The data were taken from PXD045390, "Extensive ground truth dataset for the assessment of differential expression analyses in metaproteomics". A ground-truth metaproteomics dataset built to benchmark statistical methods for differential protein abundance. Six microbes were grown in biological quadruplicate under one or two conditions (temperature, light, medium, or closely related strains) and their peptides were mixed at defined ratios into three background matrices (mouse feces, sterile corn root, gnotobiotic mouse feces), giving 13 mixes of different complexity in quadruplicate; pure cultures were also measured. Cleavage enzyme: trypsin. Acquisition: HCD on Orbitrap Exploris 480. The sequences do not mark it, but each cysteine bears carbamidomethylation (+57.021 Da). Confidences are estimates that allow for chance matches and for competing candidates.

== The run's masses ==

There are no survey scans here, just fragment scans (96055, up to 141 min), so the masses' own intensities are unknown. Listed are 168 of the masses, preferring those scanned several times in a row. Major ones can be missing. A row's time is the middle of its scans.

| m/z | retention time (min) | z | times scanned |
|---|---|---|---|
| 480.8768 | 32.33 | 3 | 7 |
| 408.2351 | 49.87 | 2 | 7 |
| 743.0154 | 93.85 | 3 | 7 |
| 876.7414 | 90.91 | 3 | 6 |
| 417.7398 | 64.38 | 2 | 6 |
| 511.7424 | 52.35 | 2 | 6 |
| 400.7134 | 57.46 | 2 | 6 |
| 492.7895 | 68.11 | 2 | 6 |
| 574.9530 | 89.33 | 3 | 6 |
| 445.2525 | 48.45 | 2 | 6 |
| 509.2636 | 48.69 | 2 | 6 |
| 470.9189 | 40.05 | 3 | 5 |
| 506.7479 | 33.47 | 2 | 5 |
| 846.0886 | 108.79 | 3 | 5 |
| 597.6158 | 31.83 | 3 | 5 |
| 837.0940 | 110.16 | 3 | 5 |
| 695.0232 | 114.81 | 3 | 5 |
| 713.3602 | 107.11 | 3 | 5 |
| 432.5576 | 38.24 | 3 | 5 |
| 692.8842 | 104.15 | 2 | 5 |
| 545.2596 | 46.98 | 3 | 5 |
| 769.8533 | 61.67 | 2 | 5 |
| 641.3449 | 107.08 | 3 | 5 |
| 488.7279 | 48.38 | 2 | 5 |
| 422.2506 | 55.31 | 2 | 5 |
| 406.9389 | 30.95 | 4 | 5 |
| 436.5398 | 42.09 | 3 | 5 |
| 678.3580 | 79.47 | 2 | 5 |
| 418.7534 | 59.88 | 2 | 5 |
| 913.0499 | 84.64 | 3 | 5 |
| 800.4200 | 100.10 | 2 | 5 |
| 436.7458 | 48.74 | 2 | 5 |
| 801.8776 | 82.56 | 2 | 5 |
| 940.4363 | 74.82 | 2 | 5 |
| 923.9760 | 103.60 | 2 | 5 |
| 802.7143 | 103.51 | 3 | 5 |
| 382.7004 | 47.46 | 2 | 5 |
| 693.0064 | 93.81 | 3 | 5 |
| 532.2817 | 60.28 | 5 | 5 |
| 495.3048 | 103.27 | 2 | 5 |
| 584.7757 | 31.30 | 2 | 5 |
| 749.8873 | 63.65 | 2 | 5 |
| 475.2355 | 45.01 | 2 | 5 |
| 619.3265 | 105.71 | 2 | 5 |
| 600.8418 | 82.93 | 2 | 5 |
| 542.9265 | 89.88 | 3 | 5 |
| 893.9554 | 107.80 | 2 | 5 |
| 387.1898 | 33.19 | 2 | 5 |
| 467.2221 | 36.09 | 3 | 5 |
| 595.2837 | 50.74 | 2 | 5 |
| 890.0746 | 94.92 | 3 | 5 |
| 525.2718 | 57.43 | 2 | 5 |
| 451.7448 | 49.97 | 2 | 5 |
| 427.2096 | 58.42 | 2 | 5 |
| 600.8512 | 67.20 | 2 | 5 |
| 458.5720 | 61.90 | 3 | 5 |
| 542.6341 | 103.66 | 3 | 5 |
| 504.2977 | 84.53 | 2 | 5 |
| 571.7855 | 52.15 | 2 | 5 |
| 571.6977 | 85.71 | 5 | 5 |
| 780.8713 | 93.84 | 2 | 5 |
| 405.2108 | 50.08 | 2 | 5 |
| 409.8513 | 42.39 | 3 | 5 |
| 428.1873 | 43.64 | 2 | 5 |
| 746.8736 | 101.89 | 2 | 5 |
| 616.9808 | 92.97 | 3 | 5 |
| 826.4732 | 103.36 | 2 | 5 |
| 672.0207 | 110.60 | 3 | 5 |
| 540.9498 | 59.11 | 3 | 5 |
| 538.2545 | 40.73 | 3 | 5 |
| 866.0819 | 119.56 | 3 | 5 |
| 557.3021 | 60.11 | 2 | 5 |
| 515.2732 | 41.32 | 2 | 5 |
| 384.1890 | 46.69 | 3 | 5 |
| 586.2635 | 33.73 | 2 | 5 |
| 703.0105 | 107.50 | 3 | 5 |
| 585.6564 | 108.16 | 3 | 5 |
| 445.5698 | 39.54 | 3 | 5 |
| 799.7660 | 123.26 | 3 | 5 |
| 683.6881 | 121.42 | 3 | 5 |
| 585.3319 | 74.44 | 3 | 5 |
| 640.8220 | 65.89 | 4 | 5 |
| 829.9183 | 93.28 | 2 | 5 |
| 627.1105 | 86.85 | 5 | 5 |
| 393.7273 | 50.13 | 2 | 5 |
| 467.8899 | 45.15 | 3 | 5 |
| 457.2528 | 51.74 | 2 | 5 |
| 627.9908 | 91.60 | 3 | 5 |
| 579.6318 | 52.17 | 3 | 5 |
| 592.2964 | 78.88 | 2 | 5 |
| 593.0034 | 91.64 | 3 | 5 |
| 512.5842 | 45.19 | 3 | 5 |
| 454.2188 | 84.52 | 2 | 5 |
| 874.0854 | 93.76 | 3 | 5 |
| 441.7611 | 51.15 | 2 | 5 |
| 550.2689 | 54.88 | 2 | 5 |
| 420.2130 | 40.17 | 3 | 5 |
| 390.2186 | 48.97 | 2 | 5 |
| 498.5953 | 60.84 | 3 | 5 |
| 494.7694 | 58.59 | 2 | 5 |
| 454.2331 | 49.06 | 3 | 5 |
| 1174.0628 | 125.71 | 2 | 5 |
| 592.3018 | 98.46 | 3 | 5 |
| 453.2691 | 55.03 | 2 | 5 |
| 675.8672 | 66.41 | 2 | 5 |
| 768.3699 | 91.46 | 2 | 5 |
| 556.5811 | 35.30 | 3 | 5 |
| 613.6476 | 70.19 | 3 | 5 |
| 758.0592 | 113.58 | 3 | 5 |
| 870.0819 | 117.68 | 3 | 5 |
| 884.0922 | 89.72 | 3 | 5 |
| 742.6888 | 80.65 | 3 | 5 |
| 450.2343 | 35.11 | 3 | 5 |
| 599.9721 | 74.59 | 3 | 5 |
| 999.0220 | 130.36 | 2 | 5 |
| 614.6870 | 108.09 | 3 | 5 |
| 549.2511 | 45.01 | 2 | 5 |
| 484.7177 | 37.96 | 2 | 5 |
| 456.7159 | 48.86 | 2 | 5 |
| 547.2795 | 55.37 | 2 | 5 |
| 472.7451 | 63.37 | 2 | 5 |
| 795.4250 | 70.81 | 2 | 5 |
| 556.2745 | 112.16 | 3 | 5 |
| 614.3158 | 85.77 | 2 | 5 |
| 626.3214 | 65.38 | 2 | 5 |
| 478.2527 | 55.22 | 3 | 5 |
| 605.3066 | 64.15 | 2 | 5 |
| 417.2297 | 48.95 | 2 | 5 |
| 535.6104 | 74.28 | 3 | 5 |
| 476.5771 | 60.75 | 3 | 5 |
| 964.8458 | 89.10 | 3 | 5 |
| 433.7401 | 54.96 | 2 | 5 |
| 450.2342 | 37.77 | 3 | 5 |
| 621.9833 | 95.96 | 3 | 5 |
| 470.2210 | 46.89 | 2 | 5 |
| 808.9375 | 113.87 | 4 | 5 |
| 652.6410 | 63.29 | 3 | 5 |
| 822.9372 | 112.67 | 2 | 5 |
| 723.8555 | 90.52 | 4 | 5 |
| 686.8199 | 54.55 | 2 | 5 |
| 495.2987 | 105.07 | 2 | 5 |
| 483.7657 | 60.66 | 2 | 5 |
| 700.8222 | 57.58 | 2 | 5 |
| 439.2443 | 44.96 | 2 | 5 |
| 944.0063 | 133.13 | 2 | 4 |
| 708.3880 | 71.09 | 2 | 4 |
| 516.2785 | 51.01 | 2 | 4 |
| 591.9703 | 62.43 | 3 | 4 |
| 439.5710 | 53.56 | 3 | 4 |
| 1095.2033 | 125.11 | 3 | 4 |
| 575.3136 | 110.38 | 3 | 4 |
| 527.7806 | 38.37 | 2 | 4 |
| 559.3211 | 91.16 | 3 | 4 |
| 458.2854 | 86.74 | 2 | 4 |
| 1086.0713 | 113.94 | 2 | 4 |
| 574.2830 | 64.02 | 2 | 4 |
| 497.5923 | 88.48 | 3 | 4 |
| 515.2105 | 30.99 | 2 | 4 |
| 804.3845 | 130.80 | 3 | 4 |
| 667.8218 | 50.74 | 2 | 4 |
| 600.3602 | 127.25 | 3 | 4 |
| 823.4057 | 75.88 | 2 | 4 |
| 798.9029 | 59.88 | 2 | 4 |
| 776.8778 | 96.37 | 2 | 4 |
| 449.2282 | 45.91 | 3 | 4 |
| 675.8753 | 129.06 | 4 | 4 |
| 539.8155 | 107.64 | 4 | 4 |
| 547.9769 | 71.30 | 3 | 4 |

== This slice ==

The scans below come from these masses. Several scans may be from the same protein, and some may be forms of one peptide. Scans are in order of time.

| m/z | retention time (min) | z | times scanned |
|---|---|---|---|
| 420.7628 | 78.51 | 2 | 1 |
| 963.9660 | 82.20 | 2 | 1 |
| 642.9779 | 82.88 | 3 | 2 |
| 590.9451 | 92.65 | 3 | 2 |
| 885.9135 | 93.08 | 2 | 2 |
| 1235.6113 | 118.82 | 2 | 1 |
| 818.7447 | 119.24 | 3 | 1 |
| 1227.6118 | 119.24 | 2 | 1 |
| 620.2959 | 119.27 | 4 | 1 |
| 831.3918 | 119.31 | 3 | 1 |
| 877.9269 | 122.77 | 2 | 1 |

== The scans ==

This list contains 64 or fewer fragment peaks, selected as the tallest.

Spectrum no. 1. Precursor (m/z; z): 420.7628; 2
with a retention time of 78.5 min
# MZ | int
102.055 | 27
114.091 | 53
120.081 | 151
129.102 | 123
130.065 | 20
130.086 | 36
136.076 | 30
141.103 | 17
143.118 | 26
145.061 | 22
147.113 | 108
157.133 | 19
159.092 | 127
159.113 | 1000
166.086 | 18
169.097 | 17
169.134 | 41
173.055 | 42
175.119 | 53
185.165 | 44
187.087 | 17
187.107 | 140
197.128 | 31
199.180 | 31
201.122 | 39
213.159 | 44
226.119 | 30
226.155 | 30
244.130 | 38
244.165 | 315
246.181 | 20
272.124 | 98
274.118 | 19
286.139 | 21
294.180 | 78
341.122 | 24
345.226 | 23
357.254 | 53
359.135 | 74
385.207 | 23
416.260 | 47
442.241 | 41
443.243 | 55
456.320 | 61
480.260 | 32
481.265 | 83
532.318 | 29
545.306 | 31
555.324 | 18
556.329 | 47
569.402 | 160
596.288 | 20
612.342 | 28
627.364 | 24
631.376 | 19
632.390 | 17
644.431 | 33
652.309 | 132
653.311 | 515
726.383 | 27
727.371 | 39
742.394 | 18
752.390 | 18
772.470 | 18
Candidates:
#1 DGVIVIPK 0.99
Protein: Aldo-keto reductase family protein (RL3243, Q1ME96, Rhizobium johnstonii)
Annotated peaks:
- y2, 244.165
- y5, 569.402
- y1-H2O, 129.102
- y1, 147.113
- b3, 272.124
- y4, 456.320
- y3, 357.254
- b2, 173.055
- a3, 244.130
- y1-NH3, 130.086
- y2-H2O, 226.155
- b4, 385.207
- a2, 145.061

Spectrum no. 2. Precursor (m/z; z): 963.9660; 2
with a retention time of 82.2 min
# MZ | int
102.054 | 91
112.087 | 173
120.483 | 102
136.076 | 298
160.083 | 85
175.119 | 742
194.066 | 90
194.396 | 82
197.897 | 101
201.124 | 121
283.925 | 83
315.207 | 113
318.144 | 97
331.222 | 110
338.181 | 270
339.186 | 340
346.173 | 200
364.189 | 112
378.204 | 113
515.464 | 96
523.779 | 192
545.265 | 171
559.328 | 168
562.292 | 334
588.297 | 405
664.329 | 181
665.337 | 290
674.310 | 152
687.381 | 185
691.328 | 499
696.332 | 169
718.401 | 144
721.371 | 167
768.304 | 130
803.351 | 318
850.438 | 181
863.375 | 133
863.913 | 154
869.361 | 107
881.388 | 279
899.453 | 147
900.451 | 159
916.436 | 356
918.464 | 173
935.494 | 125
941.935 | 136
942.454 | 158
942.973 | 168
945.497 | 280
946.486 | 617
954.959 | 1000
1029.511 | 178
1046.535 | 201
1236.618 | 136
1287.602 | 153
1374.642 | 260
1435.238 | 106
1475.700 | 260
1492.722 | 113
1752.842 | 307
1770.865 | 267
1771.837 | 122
Candidates:
#1 ISYATSEELLEEACRR 0.99
Protein: Aminotransferase (aatA, Q1MDP6, Rhizobium johnstonii)
Annotated peaks:
- p-H2O 2+, 954.959
- y1, 175.119
- y5, 691.328
- y9 2+, 588.297
- y7-NH3, 916.436
- y4, 562.292
- y6-NH3, 803.351
- b15, 1752.842
- imm Y, 136.076
- b8, 881.388
- y11-NH3, 1374.642
- y12-NH3, 1475.700
- y8, 1046.535
- b3-H2O, 346.173
- y8 2+, 523.779
- y8-NH3, 1029.511
- imm R-NH3, 112.087
- y4-NH3, 545.265
- y11 2+, 696.332
- y14 2+, 863.913
- y10-NH3, 1287.602
- y5-NH3, 674.310
- b11, 1236.618
- b8-H2O, 863.375
- b2, 201.124
- y12, 1492.722
- b3, 364.189
- y2, 331.222
- imm E, 102.054

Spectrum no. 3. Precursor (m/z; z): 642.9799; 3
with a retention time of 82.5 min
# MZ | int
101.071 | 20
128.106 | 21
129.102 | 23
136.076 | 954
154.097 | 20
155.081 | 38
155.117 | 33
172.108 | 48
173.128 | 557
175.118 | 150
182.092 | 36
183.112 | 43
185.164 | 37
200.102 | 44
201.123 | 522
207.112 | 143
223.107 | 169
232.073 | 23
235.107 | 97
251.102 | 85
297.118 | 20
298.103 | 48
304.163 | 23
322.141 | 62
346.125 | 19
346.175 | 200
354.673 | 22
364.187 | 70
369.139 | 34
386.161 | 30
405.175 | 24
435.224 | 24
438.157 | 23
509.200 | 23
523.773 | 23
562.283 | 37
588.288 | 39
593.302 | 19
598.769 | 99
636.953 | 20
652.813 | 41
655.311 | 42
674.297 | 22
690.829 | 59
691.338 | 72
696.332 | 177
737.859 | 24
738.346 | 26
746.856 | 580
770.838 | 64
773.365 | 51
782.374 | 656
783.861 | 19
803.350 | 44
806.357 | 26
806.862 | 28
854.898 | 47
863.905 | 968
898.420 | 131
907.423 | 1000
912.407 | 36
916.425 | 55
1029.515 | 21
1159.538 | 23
The same neutral mass as scan 2, in a different charge state and at about the same time. Shared peaks include that scan's b3, y1, y4, y5, y8 2+, y9 2+, y11 2+ and y14 2+.
Candidates:
#1 ISYATSEELLEEACRR 0.99
Protein: Aminotransferase (aatA, Q1MDP6, Rhizobium johnstonii)
Annotated peaks:
- y15 2+, 907.423
- y14 2+, 863.905
- imm Y, 136.076
- y13 2+, 782.374
- y12 2+, 746.856
- a2, 173.128
- b2, 201.123
- y11 2+, 696.332
- internal-SY-CO, 223.107
- y1, 175.118
- internal-YA-CO, 207.112
- y15-H2O 2+, 898.420
- internal-YA, 235.107
- internal-SY, 251.102
- y5, 691.338
- b3, 364.187
- internal-SYA, 322.141
- y7-NH3, 916.425
- y13-H2O 2+, 773.365
- y14-H2O 2+, 854.898
- y6-NH3, 803.350
- b2-H2O, 183.112
- y10 2+, 652.813
- y9 2+, 588.288
- y4, 562.283
- y12-NH3 2+, 738.346
- y12-H2O 2+, 737.859
- b4, 435.224
- internal-AC, 232.073
- y8 2+, 523.773
- y5-NH3, 674.297
- y8-NH3, 1029.515
- internal-SEE, 346.125

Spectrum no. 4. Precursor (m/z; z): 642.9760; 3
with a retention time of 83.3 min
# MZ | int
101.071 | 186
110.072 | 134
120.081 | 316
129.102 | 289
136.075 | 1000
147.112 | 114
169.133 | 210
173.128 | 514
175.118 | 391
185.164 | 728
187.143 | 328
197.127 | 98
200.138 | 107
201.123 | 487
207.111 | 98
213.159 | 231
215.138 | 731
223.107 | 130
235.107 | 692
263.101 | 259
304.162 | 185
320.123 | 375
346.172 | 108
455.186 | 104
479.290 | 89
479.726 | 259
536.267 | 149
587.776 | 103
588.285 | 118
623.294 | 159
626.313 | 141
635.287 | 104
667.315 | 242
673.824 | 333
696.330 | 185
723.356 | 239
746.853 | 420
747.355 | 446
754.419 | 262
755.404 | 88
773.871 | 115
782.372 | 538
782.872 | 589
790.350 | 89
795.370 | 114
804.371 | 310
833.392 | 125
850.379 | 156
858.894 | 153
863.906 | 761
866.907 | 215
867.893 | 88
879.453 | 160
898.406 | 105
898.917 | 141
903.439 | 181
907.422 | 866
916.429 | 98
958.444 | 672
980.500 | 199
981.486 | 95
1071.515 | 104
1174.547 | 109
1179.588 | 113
The same neutral mass as scan 2, at another charge. Shared peaks include scan 2's b2, y1, y9 2+, y11 2+ and y14 2+.
Candidates:
#1 ISYATSEELLEEACRR 0.99
Protein: Aminotransferase (aatA, Q1MDP6, Rhizobium johnstonii)
Annotated peaks:
- imm Y, 136.075
- y15 2+, 907.422
- y14 2+, 863.906
- y13 2+ isotope, 782.872
- y13 2+, 782.372
- a2, 173.128
- b2, 201.123
- y12 2+ isotope, 747.355
- y12 2+, 746.853
- y1, 175.118
- y11 2+, 696.330
- b6, 623.294
- b5, 536.267
- y15-NH3 2+, 898.917
- y9 2+, 588.285
- y13-NH3 2+, 773.871
- y5 2+, 346.172
- y15-H2O 2+, 898.406
- y7-NH3, 916.429
- b15-H2O 2+, 867.893
Further peaks fit a co-eluting peptide: DFGYVTAGDVVHGQYGSR (3+), giving b2 263.101, b3 320.123, y6 667.315, y7 804.371, y8 903.439, y11 1174.547

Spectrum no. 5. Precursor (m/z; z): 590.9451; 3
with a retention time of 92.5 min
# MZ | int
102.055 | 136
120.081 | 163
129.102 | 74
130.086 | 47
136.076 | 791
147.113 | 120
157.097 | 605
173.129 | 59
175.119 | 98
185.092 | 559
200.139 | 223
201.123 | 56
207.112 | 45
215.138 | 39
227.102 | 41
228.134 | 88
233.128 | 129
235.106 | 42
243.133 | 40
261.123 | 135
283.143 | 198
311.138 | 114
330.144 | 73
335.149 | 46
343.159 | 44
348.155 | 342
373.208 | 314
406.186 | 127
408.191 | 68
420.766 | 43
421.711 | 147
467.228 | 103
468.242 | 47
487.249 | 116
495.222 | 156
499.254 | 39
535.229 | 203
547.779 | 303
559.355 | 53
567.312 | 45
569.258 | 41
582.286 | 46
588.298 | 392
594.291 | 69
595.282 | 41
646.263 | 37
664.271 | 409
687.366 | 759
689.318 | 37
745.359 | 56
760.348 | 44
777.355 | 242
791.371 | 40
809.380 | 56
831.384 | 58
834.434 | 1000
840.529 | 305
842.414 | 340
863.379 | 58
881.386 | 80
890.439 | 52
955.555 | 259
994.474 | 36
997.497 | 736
Relative to scan 2, this peptide measures about 156.10 Da lighter. The peaks in common include scan 2's b2, b8 and y1. Shifted by that mass: scan 2's y4 to 406.186 (y3 here), y5 to 535.229 (y4 here), y8 to 890.439 (y7 here).
Candidates:
#1 ISYATSEELLEEACR 0.99
Protein: Aminotransferase (aatA, Q1MDP6, Rhizobium johnstonii)
Annotated peaks:
- imm Y, 136.076
- y5, 664.271
- y6, 777.355
- y4, 535.229
- imm E, 102.055
- y3, 406.186
- y1, 175.119
- b8, 881.386
- a2, 173.129
- b8-H2O, 863.379
- b2, 201.123
- y7, 890.439
- y2, 335.149
- y5-H2O, 646.263
- b9, 994.474
Further peaks fit a co-eluting peptide: FSEPDLAAVPGFGEAHK (3+), giving y1 147.113, b2 235.106, b6 689.318, y7 745.359, b7 760.348, b8 831.384, y8 842.414

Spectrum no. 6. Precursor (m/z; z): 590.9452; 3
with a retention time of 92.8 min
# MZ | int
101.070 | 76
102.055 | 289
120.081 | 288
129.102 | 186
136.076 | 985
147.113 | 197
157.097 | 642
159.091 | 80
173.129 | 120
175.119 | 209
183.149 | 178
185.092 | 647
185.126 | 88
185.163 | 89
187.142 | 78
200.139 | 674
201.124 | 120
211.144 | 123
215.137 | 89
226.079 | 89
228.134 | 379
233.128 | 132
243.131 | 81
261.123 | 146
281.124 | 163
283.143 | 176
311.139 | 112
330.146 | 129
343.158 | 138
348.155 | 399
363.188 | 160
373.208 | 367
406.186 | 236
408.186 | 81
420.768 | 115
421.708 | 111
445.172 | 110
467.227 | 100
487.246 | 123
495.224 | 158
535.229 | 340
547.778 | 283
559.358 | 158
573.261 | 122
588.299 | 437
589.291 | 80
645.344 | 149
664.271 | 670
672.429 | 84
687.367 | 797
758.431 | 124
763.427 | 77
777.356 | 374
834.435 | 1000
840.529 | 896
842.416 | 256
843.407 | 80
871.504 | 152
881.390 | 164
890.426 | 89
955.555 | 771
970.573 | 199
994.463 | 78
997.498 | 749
Same precursor as scan 5 and at about the same time. The peaks in common include scan 5's b8, b9, y1, y3, y4, y5, y6 and y7.
Candidates:
#1 ISYATSEELLEEACR 0.99
Protein: Aminotransferase (aatA, Q1MDP6, Rhizobium johnstonii)
Annotated peaks:
- imm Y, 136.076
- y5, 664.271
- y6, 777.356
- y4, 535.229
- imm E, 102.055
- y3, 406.186
- y1, 175.119
- b8, 881.390
- a2, 173.129
- b2, 201.124
- y7, 890.426
- b9, 994.463
Further peaks fit a co-eluting peptide: NIDPAILVTAR (2+), giving b2 228.134, b3 343.158, y5 559.358, y8 840.529, y9 955.555

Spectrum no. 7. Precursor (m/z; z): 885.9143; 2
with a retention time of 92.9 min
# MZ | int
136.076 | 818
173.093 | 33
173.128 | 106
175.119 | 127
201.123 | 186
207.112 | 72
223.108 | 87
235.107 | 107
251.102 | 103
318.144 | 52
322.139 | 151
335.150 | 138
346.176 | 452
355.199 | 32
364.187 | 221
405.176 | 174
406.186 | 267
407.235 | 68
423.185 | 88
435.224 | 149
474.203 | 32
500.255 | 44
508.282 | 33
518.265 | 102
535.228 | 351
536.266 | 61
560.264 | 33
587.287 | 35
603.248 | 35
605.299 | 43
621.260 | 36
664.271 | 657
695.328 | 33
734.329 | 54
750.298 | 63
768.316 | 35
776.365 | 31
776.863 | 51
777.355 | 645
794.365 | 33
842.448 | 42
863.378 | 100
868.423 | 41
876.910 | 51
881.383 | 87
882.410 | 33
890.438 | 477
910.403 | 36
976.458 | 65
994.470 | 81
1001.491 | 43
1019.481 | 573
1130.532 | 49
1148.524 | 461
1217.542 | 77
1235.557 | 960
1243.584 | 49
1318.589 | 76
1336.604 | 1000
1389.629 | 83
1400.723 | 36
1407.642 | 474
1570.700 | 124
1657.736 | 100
Same neutral mass as scan 6, at another charge and at about the same time. Recurring here: that scan's b8, b9, y1, y3, y4, y5, y6 and y7.
Candidates:
#1 ISYATSEELLEEACR 0.99
Protein: Aminotransferase (aatA, Q1MDP6, Rhizobium johnstonii)
Annotated peaks:
- y11, 1336.604
- y10, 1235.557
- imm Y, 136.076
- y5, 664.271
- y6, 777.355
- y8, 1019.481
- y7, 890.438
- y12, 1407.642
- y9, 1148.524
- b3-H2O, 346.176
- y4, 535.228
- y3, 406.186
- b3, 364.187
- b2, 201.123
- internal-SYA, 322.139
- b4, 435.224
- y2, 335.150
- y1, 175.119
- y13, 1570.700
- internal-YA, 235.107
- a2, 173.128
- internal-SY, 251.102
- b5-H2O, 518.265
- y14, 1657.736
- b8-H2O, 863.378
- internal-SYAT, 423.185
- internal-SY-CO, 223.108
- b8, 881.383
- y12-H2O, 1389.629
- b9, 994.470
- y10-H2O, 1217.542
- y11-H2O, 1318.589
- internal-YA-CO, 207.112
- b9-H2O, 976.458
- b5, 536.266
- b7-H2O, 734.329
- p-H2O 2+, 876.910
- internal-AT, 173.093

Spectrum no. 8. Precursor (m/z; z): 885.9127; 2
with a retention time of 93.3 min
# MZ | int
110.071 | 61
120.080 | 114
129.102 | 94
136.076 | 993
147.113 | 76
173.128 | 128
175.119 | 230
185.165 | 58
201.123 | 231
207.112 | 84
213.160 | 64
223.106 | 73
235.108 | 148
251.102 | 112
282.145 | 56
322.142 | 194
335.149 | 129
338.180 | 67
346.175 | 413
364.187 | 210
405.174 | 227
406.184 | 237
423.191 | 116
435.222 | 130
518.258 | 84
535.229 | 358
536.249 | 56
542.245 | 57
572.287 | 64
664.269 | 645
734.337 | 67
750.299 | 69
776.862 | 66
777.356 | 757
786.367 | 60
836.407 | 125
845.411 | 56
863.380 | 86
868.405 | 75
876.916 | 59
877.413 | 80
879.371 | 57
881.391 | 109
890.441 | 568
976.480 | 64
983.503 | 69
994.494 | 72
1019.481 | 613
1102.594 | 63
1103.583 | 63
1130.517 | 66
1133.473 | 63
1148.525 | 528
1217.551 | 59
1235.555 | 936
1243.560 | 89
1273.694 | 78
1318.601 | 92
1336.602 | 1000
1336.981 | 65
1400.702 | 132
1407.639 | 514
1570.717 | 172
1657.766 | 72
The same neutral mass as scan 5, in a different charge state. Recurring here: that scan's b8, y1, y2, y3, y4, y5, y6 and y7.
Candidates:
#1 ISYATSEELLEEACR 0.99
Protein: Aminotransferase (aatA, Q1MDP6, Rhizobium johnstonii)
Annotated peaks:
- y11, 1336.602
- imm Y, 136.076
- y10, 1235.555
- y6, 777.356
- y5, 664.269
- y8, 1019.481
- y7, 890.441
- y9, 1148.525
- y12, 1407.639
- b3-H2O, 346.175
- y4, 535.229
- y3, 406.184
- b2, 201.123
- y1, 175.119
- b3, 364.187
- internal-SYA, 322.142
- y13, 1570.717
- internal-YA, 235.108
- b4, 435.222
- y2, 335.149
- a2, 173.128
- internal-SYAT, 423.191
- internal-SY, 251.102
- b8, 881.391
- y11-H2O, 1318.601
- b8-H2O, 863.380
- internal-YA-CO, 207.112
- b5-H2O, 518.258
- p-H2O 2+ isotope, 877.413
- internal-SY-CO, 223.106
- b7-H2O, 734.337
- y9-H2O, 1130.517
- p-H2O 2+, 876.916
- y10-H2O, 1217.551

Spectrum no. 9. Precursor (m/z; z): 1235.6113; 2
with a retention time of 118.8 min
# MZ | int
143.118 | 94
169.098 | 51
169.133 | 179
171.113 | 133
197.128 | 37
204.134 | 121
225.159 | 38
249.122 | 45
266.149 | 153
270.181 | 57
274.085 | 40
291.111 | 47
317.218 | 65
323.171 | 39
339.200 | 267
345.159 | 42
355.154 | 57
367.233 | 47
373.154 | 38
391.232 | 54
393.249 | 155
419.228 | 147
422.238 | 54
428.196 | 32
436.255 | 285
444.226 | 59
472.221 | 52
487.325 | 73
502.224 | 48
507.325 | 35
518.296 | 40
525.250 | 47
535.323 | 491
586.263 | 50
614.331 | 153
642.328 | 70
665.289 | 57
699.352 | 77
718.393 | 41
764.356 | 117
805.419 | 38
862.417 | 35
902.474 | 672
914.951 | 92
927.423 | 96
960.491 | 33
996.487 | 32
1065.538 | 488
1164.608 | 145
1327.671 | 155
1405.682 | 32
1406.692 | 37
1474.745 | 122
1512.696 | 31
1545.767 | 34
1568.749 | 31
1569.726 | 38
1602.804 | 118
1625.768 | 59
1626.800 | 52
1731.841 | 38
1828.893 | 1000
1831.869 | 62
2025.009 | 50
Candidates:
#1 GIVCP[+15.9949]VPEGAFYVYPSCAGLIGK 0.70
Protein: Aminotransferase (aatA, Q1MDP6, Rhizobium johnstonii), if the peptide is right
Annotated peaks:
- y17, 1828.893
- y9, 902.474
- y10, 1065.538
- internal-VP-CO, 169.133
- y12, 1327.671
- a6, 614.331
- y11, 1164.608
- b2, 171.113
- y13, 1474.745
- y2, 204.134
- y15, 1602.804
- a2, 143.118
- y17 2+, 914.951
- y5, 487.325
- b6, 642.328
- y3, 317.218
- internal-PEGAFY, 665.289
- b3, 270.181
- internal-VCP[+15.9949]V, 472.221
- internal-PSCAGL, 586.263
- b5-H2O, 525.250
- y7, 718.393
- internal-CP[+15.9949], 274.085
- y8, 805.419
- internal-VCP[+15.9949], 373.154
- y16, 1731.841
- internal-VP, 197.128
- b13 isotope, 1406.692
- y14, 1545.767
- b10, 996.487
- b13, 1405.682
- b14, 1568.749

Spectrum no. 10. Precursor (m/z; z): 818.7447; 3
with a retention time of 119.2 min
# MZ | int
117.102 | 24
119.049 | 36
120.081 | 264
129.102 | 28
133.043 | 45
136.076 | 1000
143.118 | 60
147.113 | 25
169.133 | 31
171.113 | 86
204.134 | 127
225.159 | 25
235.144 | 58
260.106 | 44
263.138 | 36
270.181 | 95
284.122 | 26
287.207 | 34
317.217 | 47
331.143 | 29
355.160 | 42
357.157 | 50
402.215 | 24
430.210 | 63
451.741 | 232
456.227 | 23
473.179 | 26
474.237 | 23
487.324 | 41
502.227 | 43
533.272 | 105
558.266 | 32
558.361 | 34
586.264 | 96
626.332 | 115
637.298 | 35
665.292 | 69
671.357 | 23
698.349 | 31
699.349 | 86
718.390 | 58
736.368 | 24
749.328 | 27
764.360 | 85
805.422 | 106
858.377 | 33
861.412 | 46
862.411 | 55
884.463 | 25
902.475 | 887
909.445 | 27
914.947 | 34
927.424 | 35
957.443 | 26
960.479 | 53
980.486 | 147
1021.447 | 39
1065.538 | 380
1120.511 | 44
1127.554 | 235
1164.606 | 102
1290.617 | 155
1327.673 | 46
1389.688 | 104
Candidates:
#1 GIVCPVPEGAFYVYPSCAGLIGK 0.99
Protein: Aminotransferase (aatA, Q1MDP6, Rhizobium johnstonii)
Annotated peaks:
- imm Y, 136.076
- y9, 902.475
- y10, 1065.538
- imm F, 120.081
- b11, 1127.554
- y9 2+, 451.741
- b12, 1290.617
- b10, 980.486
- y2, 204.134
- b6, 626.332
- y8, 805.422
- y10 2+, 533.272
- b13, 1389.688
- y11, 1164.606
- internal-PSCAGL, 586.264
- b3, 270.181
- b2, 171.113
- internal-PEGAFY, 665.292
- b4, 430.210
- a2, 143.118
- internal-YV-CO, 235.144
- y7, 718.390
- internal-VCP, 357.157
- y3, 317.217
- y12, 1327.673
- imm C(cam), 133.043
- internal-VC, 260.106
- internal-PEGAF, 502.227
- internal-PEGA, 355.160
- y5, 487.324
- internal-YV, 263.138
- y17 2+, 914.947
- y6, 558.361
- y1-H2O, 129.102
- b9, 909.445
- internal-PEG, 284.122
- internal-PSCAG, 473.179
- y1, 147.113
- y9-H2O, 884.463
- a4, 402.215
- internal-VCPV, 456.227

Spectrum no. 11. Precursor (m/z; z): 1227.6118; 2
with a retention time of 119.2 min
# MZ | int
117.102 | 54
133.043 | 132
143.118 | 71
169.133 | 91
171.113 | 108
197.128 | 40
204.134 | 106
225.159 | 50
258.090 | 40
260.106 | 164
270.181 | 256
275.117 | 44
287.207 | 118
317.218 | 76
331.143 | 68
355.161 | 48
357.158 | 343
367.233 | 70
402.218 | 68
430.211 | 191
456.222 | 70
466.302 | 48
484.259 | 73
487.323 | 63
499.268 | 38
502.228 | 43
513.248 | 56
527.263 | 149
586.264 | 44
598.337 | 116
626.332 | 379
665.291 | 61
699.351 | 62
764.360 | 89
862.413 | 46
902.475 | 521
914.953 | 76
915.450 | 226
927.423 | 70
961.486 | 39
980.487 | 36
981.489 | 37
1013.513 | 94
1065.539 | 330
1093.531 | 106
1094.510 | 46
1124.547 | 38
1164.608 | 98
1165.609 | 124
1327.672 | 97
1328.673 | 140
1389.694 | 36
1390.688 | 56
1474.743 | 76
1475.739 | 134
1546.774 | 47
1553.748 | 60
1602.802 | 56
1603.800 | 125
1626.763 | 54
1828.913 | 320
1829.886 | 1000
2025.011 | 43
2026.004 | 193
Same neutral mass as scan 10, at another charge and at about the same time. The peaks in common include that scan's y2, y3, y5, y9, y10, y11, y12 and y17 2+.
Candidates:
#1 GIVCPVPEGAFYVYPSCAGLIGK 0.99
Protein: Aminotransferase (aatA, Q1MDP6, Rhizobium johnstonii)
Annotated peaks:
- y9, 902.475
- b6, 626.332
- internal-VCP, 357.158
- y10, 1065.539
- b3, 270.181
- b4, 430.211
- b5, 527.263
- y12 isotope, 1328.673
- y13 isotope, 1475.739
- imm C(cam), 133.043
- y11 isotope, 1165.609
- a6, 598.337
- b2, 171.113
- y2, 204.134
- y11, 1164.608
- y12, 1327.672
- y3, 317.218
- y13, 1474.743
- y17 2+, 914.953
- a2, 143.118
- a4, 402.218
- y5, 487.323
- internal-PEGAFY, 665.291
- b13 isotope, 1390.688
- y15, 1602.802
- internal-PEGA, 355.161
- internal-PSCAGL, 586.264
- internal-PEGAF, 502.228
- y19, 2025.011
- a5, 499.268
- b10 isotope, 981.489
- b10, 980.487
- b13, 1389.694

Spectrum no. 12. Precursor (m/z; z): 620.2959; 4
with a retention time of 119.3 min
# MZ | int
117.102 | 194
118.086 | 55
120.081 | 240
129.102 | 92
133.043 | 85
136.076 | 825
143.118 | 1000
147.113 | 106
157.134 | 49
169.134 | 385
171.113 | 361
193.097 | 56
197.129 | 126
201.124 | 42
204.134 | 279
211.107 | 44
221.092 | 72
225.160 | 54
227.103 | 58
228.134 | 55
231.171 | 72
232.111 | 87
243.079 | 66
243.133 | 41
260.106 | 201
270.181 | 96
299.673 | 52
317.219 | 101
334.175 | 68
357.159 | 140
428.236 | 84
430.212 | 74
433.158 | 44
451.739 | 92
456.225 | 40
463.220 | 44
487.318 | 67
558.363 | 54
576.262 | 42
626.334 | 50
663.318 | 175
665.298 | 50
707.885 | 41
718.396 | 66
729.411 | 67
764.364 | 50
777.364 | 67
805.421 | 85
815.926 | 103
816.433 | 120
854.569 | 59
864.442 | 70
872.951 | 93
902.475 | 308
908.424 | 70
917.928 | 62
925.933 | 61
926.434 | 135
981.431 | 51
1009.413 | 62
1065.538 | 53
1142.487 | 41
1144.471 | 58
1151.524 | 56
Relative to scan 10, this peptide measures about 23.94 Da heavier. Shared peaks include scan 10's y3, y5, y6, y7, y8, y9, y9 2+ and y10.
Candidates:
#1 GIVCPVPEGAFYVYPSCAGLIGK and an aluminium ion in place of three protons (+23.958 Da), position not fixed by the fragments 0.90
Protein: Aminotransferase (aatA, Q1MDP6, Rhizobium johnstonii)
Annotated peaks:
- a2, 143.118
- imm Y, 136.076
- internal-PV-CO, 169.134
- b2, 171.113
- y9, 902.475
- y2, 204.134
- imm F, 120.081
- internal-VC, 260.106
- internal-VCP, 357.159
- internal-PV, 197.129
- y1, 147.113
- y3, 317.219
- b3, 270.181
- y1-H2O, 129.102
- y9 2+, 451.739
- internal-VC-CO, 232.111
- imm C(cam), 133.043
- y8, 805.421
- b4, 430.212
- y5, 487.318
- y7, 718.396
- y17-H2O 2+, 917.928
- b11, 1151.524
- y6, 558.363
- y10, 1065.538
- b6, 626.334
- internal-VCPV, 456.225

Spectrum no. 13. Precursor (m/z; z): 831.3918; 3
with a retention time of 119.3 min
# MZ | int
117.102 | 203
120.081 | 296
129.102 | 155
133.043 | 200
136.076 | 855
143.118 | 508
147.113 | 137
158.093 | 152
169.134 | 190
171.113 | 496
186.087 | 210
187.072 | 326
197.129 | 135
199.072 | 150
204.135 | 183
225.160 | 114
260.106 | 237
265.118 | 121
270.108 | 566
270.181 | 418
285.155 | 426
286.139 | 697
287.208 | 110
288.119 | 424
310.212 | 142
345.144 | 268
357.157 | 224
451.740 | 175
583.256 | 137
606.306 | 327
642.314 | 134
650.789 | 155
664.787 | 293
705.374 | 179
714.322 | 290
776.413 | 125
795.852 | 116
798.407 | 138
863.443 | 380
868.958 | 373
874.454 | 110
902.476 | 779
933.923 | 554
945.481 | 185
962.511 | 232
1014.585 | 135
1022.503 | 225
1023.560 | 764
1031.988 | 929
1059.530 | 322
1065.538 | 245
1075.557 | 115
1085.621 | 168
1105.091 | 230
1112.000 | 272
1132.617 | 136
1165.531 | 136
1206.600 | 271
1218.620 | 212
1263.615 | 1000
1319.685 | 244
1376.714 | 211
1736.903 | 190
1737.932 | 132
Candidates:
#1 GIVCPVPEGAFYVYPSCAGLIGK with a calcium ion in place of two protons (+37.947 Da); the site is not settled 0.40
Protein: Aminotransferase (aatA, Q1MDP6, Rhizobium johnstonii), if the peptide is right
Annotated peaks:
- y19 2+, 1031.988
- imm Y, 136.076
- y9, 902.476
- y17 2+, 933.923
- a2, 143.118
- b2, 171.113
- b3, 270.181
- imm F, 120.081
- y20 2+, 1112.000
- y10, 1065.538
- internal-VCP, 357.157
- imm C(cam), 133.043
- y2, 204.135
- b7-H2O, 705.374
- y9 2+, 451.740
- y1-H2O, 129.102
- y1, 147.113

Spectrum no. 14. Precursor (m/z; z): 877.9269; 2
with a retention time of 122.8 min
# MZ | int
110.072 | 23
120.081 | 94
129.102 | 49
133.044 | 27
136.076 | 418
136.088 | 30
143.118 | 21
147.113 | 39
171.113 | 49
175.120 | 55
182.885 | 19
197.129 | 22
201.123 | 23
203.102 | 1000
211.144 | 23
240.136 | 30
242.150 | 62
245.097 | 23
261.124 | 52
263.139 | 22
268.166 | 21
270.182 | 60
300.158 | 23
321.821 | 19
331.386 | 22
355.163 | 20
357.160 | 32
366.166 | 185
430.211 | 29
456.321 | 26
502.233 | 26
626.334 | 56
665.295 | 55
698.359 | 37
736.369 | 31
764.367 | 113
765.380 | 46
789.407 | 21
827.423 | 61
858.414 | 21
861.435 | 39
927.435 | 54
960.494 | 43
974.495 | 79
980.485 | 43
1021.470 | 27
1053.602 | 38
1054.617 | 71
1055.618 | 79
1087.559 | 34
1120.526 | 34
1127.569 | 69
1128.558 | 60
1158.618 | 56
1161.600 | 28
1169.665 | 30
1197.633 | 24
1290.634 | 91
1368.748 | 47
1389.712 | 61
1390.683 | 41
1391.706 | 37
Relative to scan 11, the neutral mass is about 699.37 Da lighter. Recurring here: that scan's b2, b3, b4, b6, b10 and b13. Shifted by that mass: scan 11's y9 to 203.102 (y2 here), y10 to 366.166 (y3 here).
Candidates:
#1 GIVCPVPEGAFYVYPS 0.99
Protein: Aminotransferase (aatA, Q1MDP6, Rhizobium johnstonii)
Annotated peaks:
- y2, 203.102
- imm Y, 136.076
- y3, 366.166
- imm F, 120.081
- b12, 1290.634
- b11, 1127.569
- b13, 1389.712
- b3, 270.182
- b6, 626.334
- internal-PEGAFY, 665.295
- internal-YP, 261.124
- b2, 171.113
- b10, 980.485
- internal-VCP, 357.160
- b4, 430.211
- imm C(cam), 133.044
- internal-PEGAF, 502.233
- internal-YV, 263.139
- internal-PV, 197.129
- a2, 143.118
- internal-PEGA, 355.163

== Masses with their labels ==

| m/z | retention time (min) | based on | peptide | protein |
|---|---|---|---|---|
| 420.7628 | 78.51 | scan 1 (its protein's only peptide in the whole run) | DGVIVIPK | Aldo-keto reductase family protein (Q1ME96) (rests on one peptide) |
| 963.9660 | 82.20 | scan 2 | ISYATSEELLEEACRR | aatA |
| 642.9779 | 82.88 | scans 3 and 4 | ISYATSEELLEEACRR | aatA |
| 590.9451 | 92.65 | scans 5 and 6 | ISYATSEELLEEACR | aatA |
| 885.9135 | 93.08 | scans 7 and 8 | ISYATSEELLEEACR | aatA |
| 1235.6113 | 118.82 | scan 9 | GIVCP[+15.9949]VPEGAFYVYPSCAGLIGK (uncertain) | aatA, if the peptide is right |
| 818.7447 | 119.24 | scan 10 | GIVCPVPEGAFYVYPSCAGLIGK | aatA |
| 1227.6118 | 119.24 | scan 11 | GIVCPVPEGAFYVYPSCAGLIGK | aatA |
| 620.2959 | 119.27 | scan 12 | GIVCPVPEGAFYVYPSCAGLIGK and an aluminium ion in place of three protons (+23.958 Da), position not fixed by the fragments | aatA |
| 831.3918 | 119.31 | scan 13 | GIVCPVPEGAFYVYPSCAGLIGK with a calcium ion in place of two protons (+37.947 Da) (unlocalised) (only a guess) | aatA, if the peptide is right |
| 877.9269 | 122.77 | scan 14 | GIVCPVPEGAFYVYPS | aatA |

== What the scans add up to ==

- Scans 2, 3, 4, 5, 6, 7, 8, 10, 11, 12 and 14: 4 peptides of Aminotransferase (aatA, Q1MDP6, Rhizobium johnstonii). These scans cover residues 314-336 and 376-391 of its 400 residues. Scans 9 and 13 may belong here too.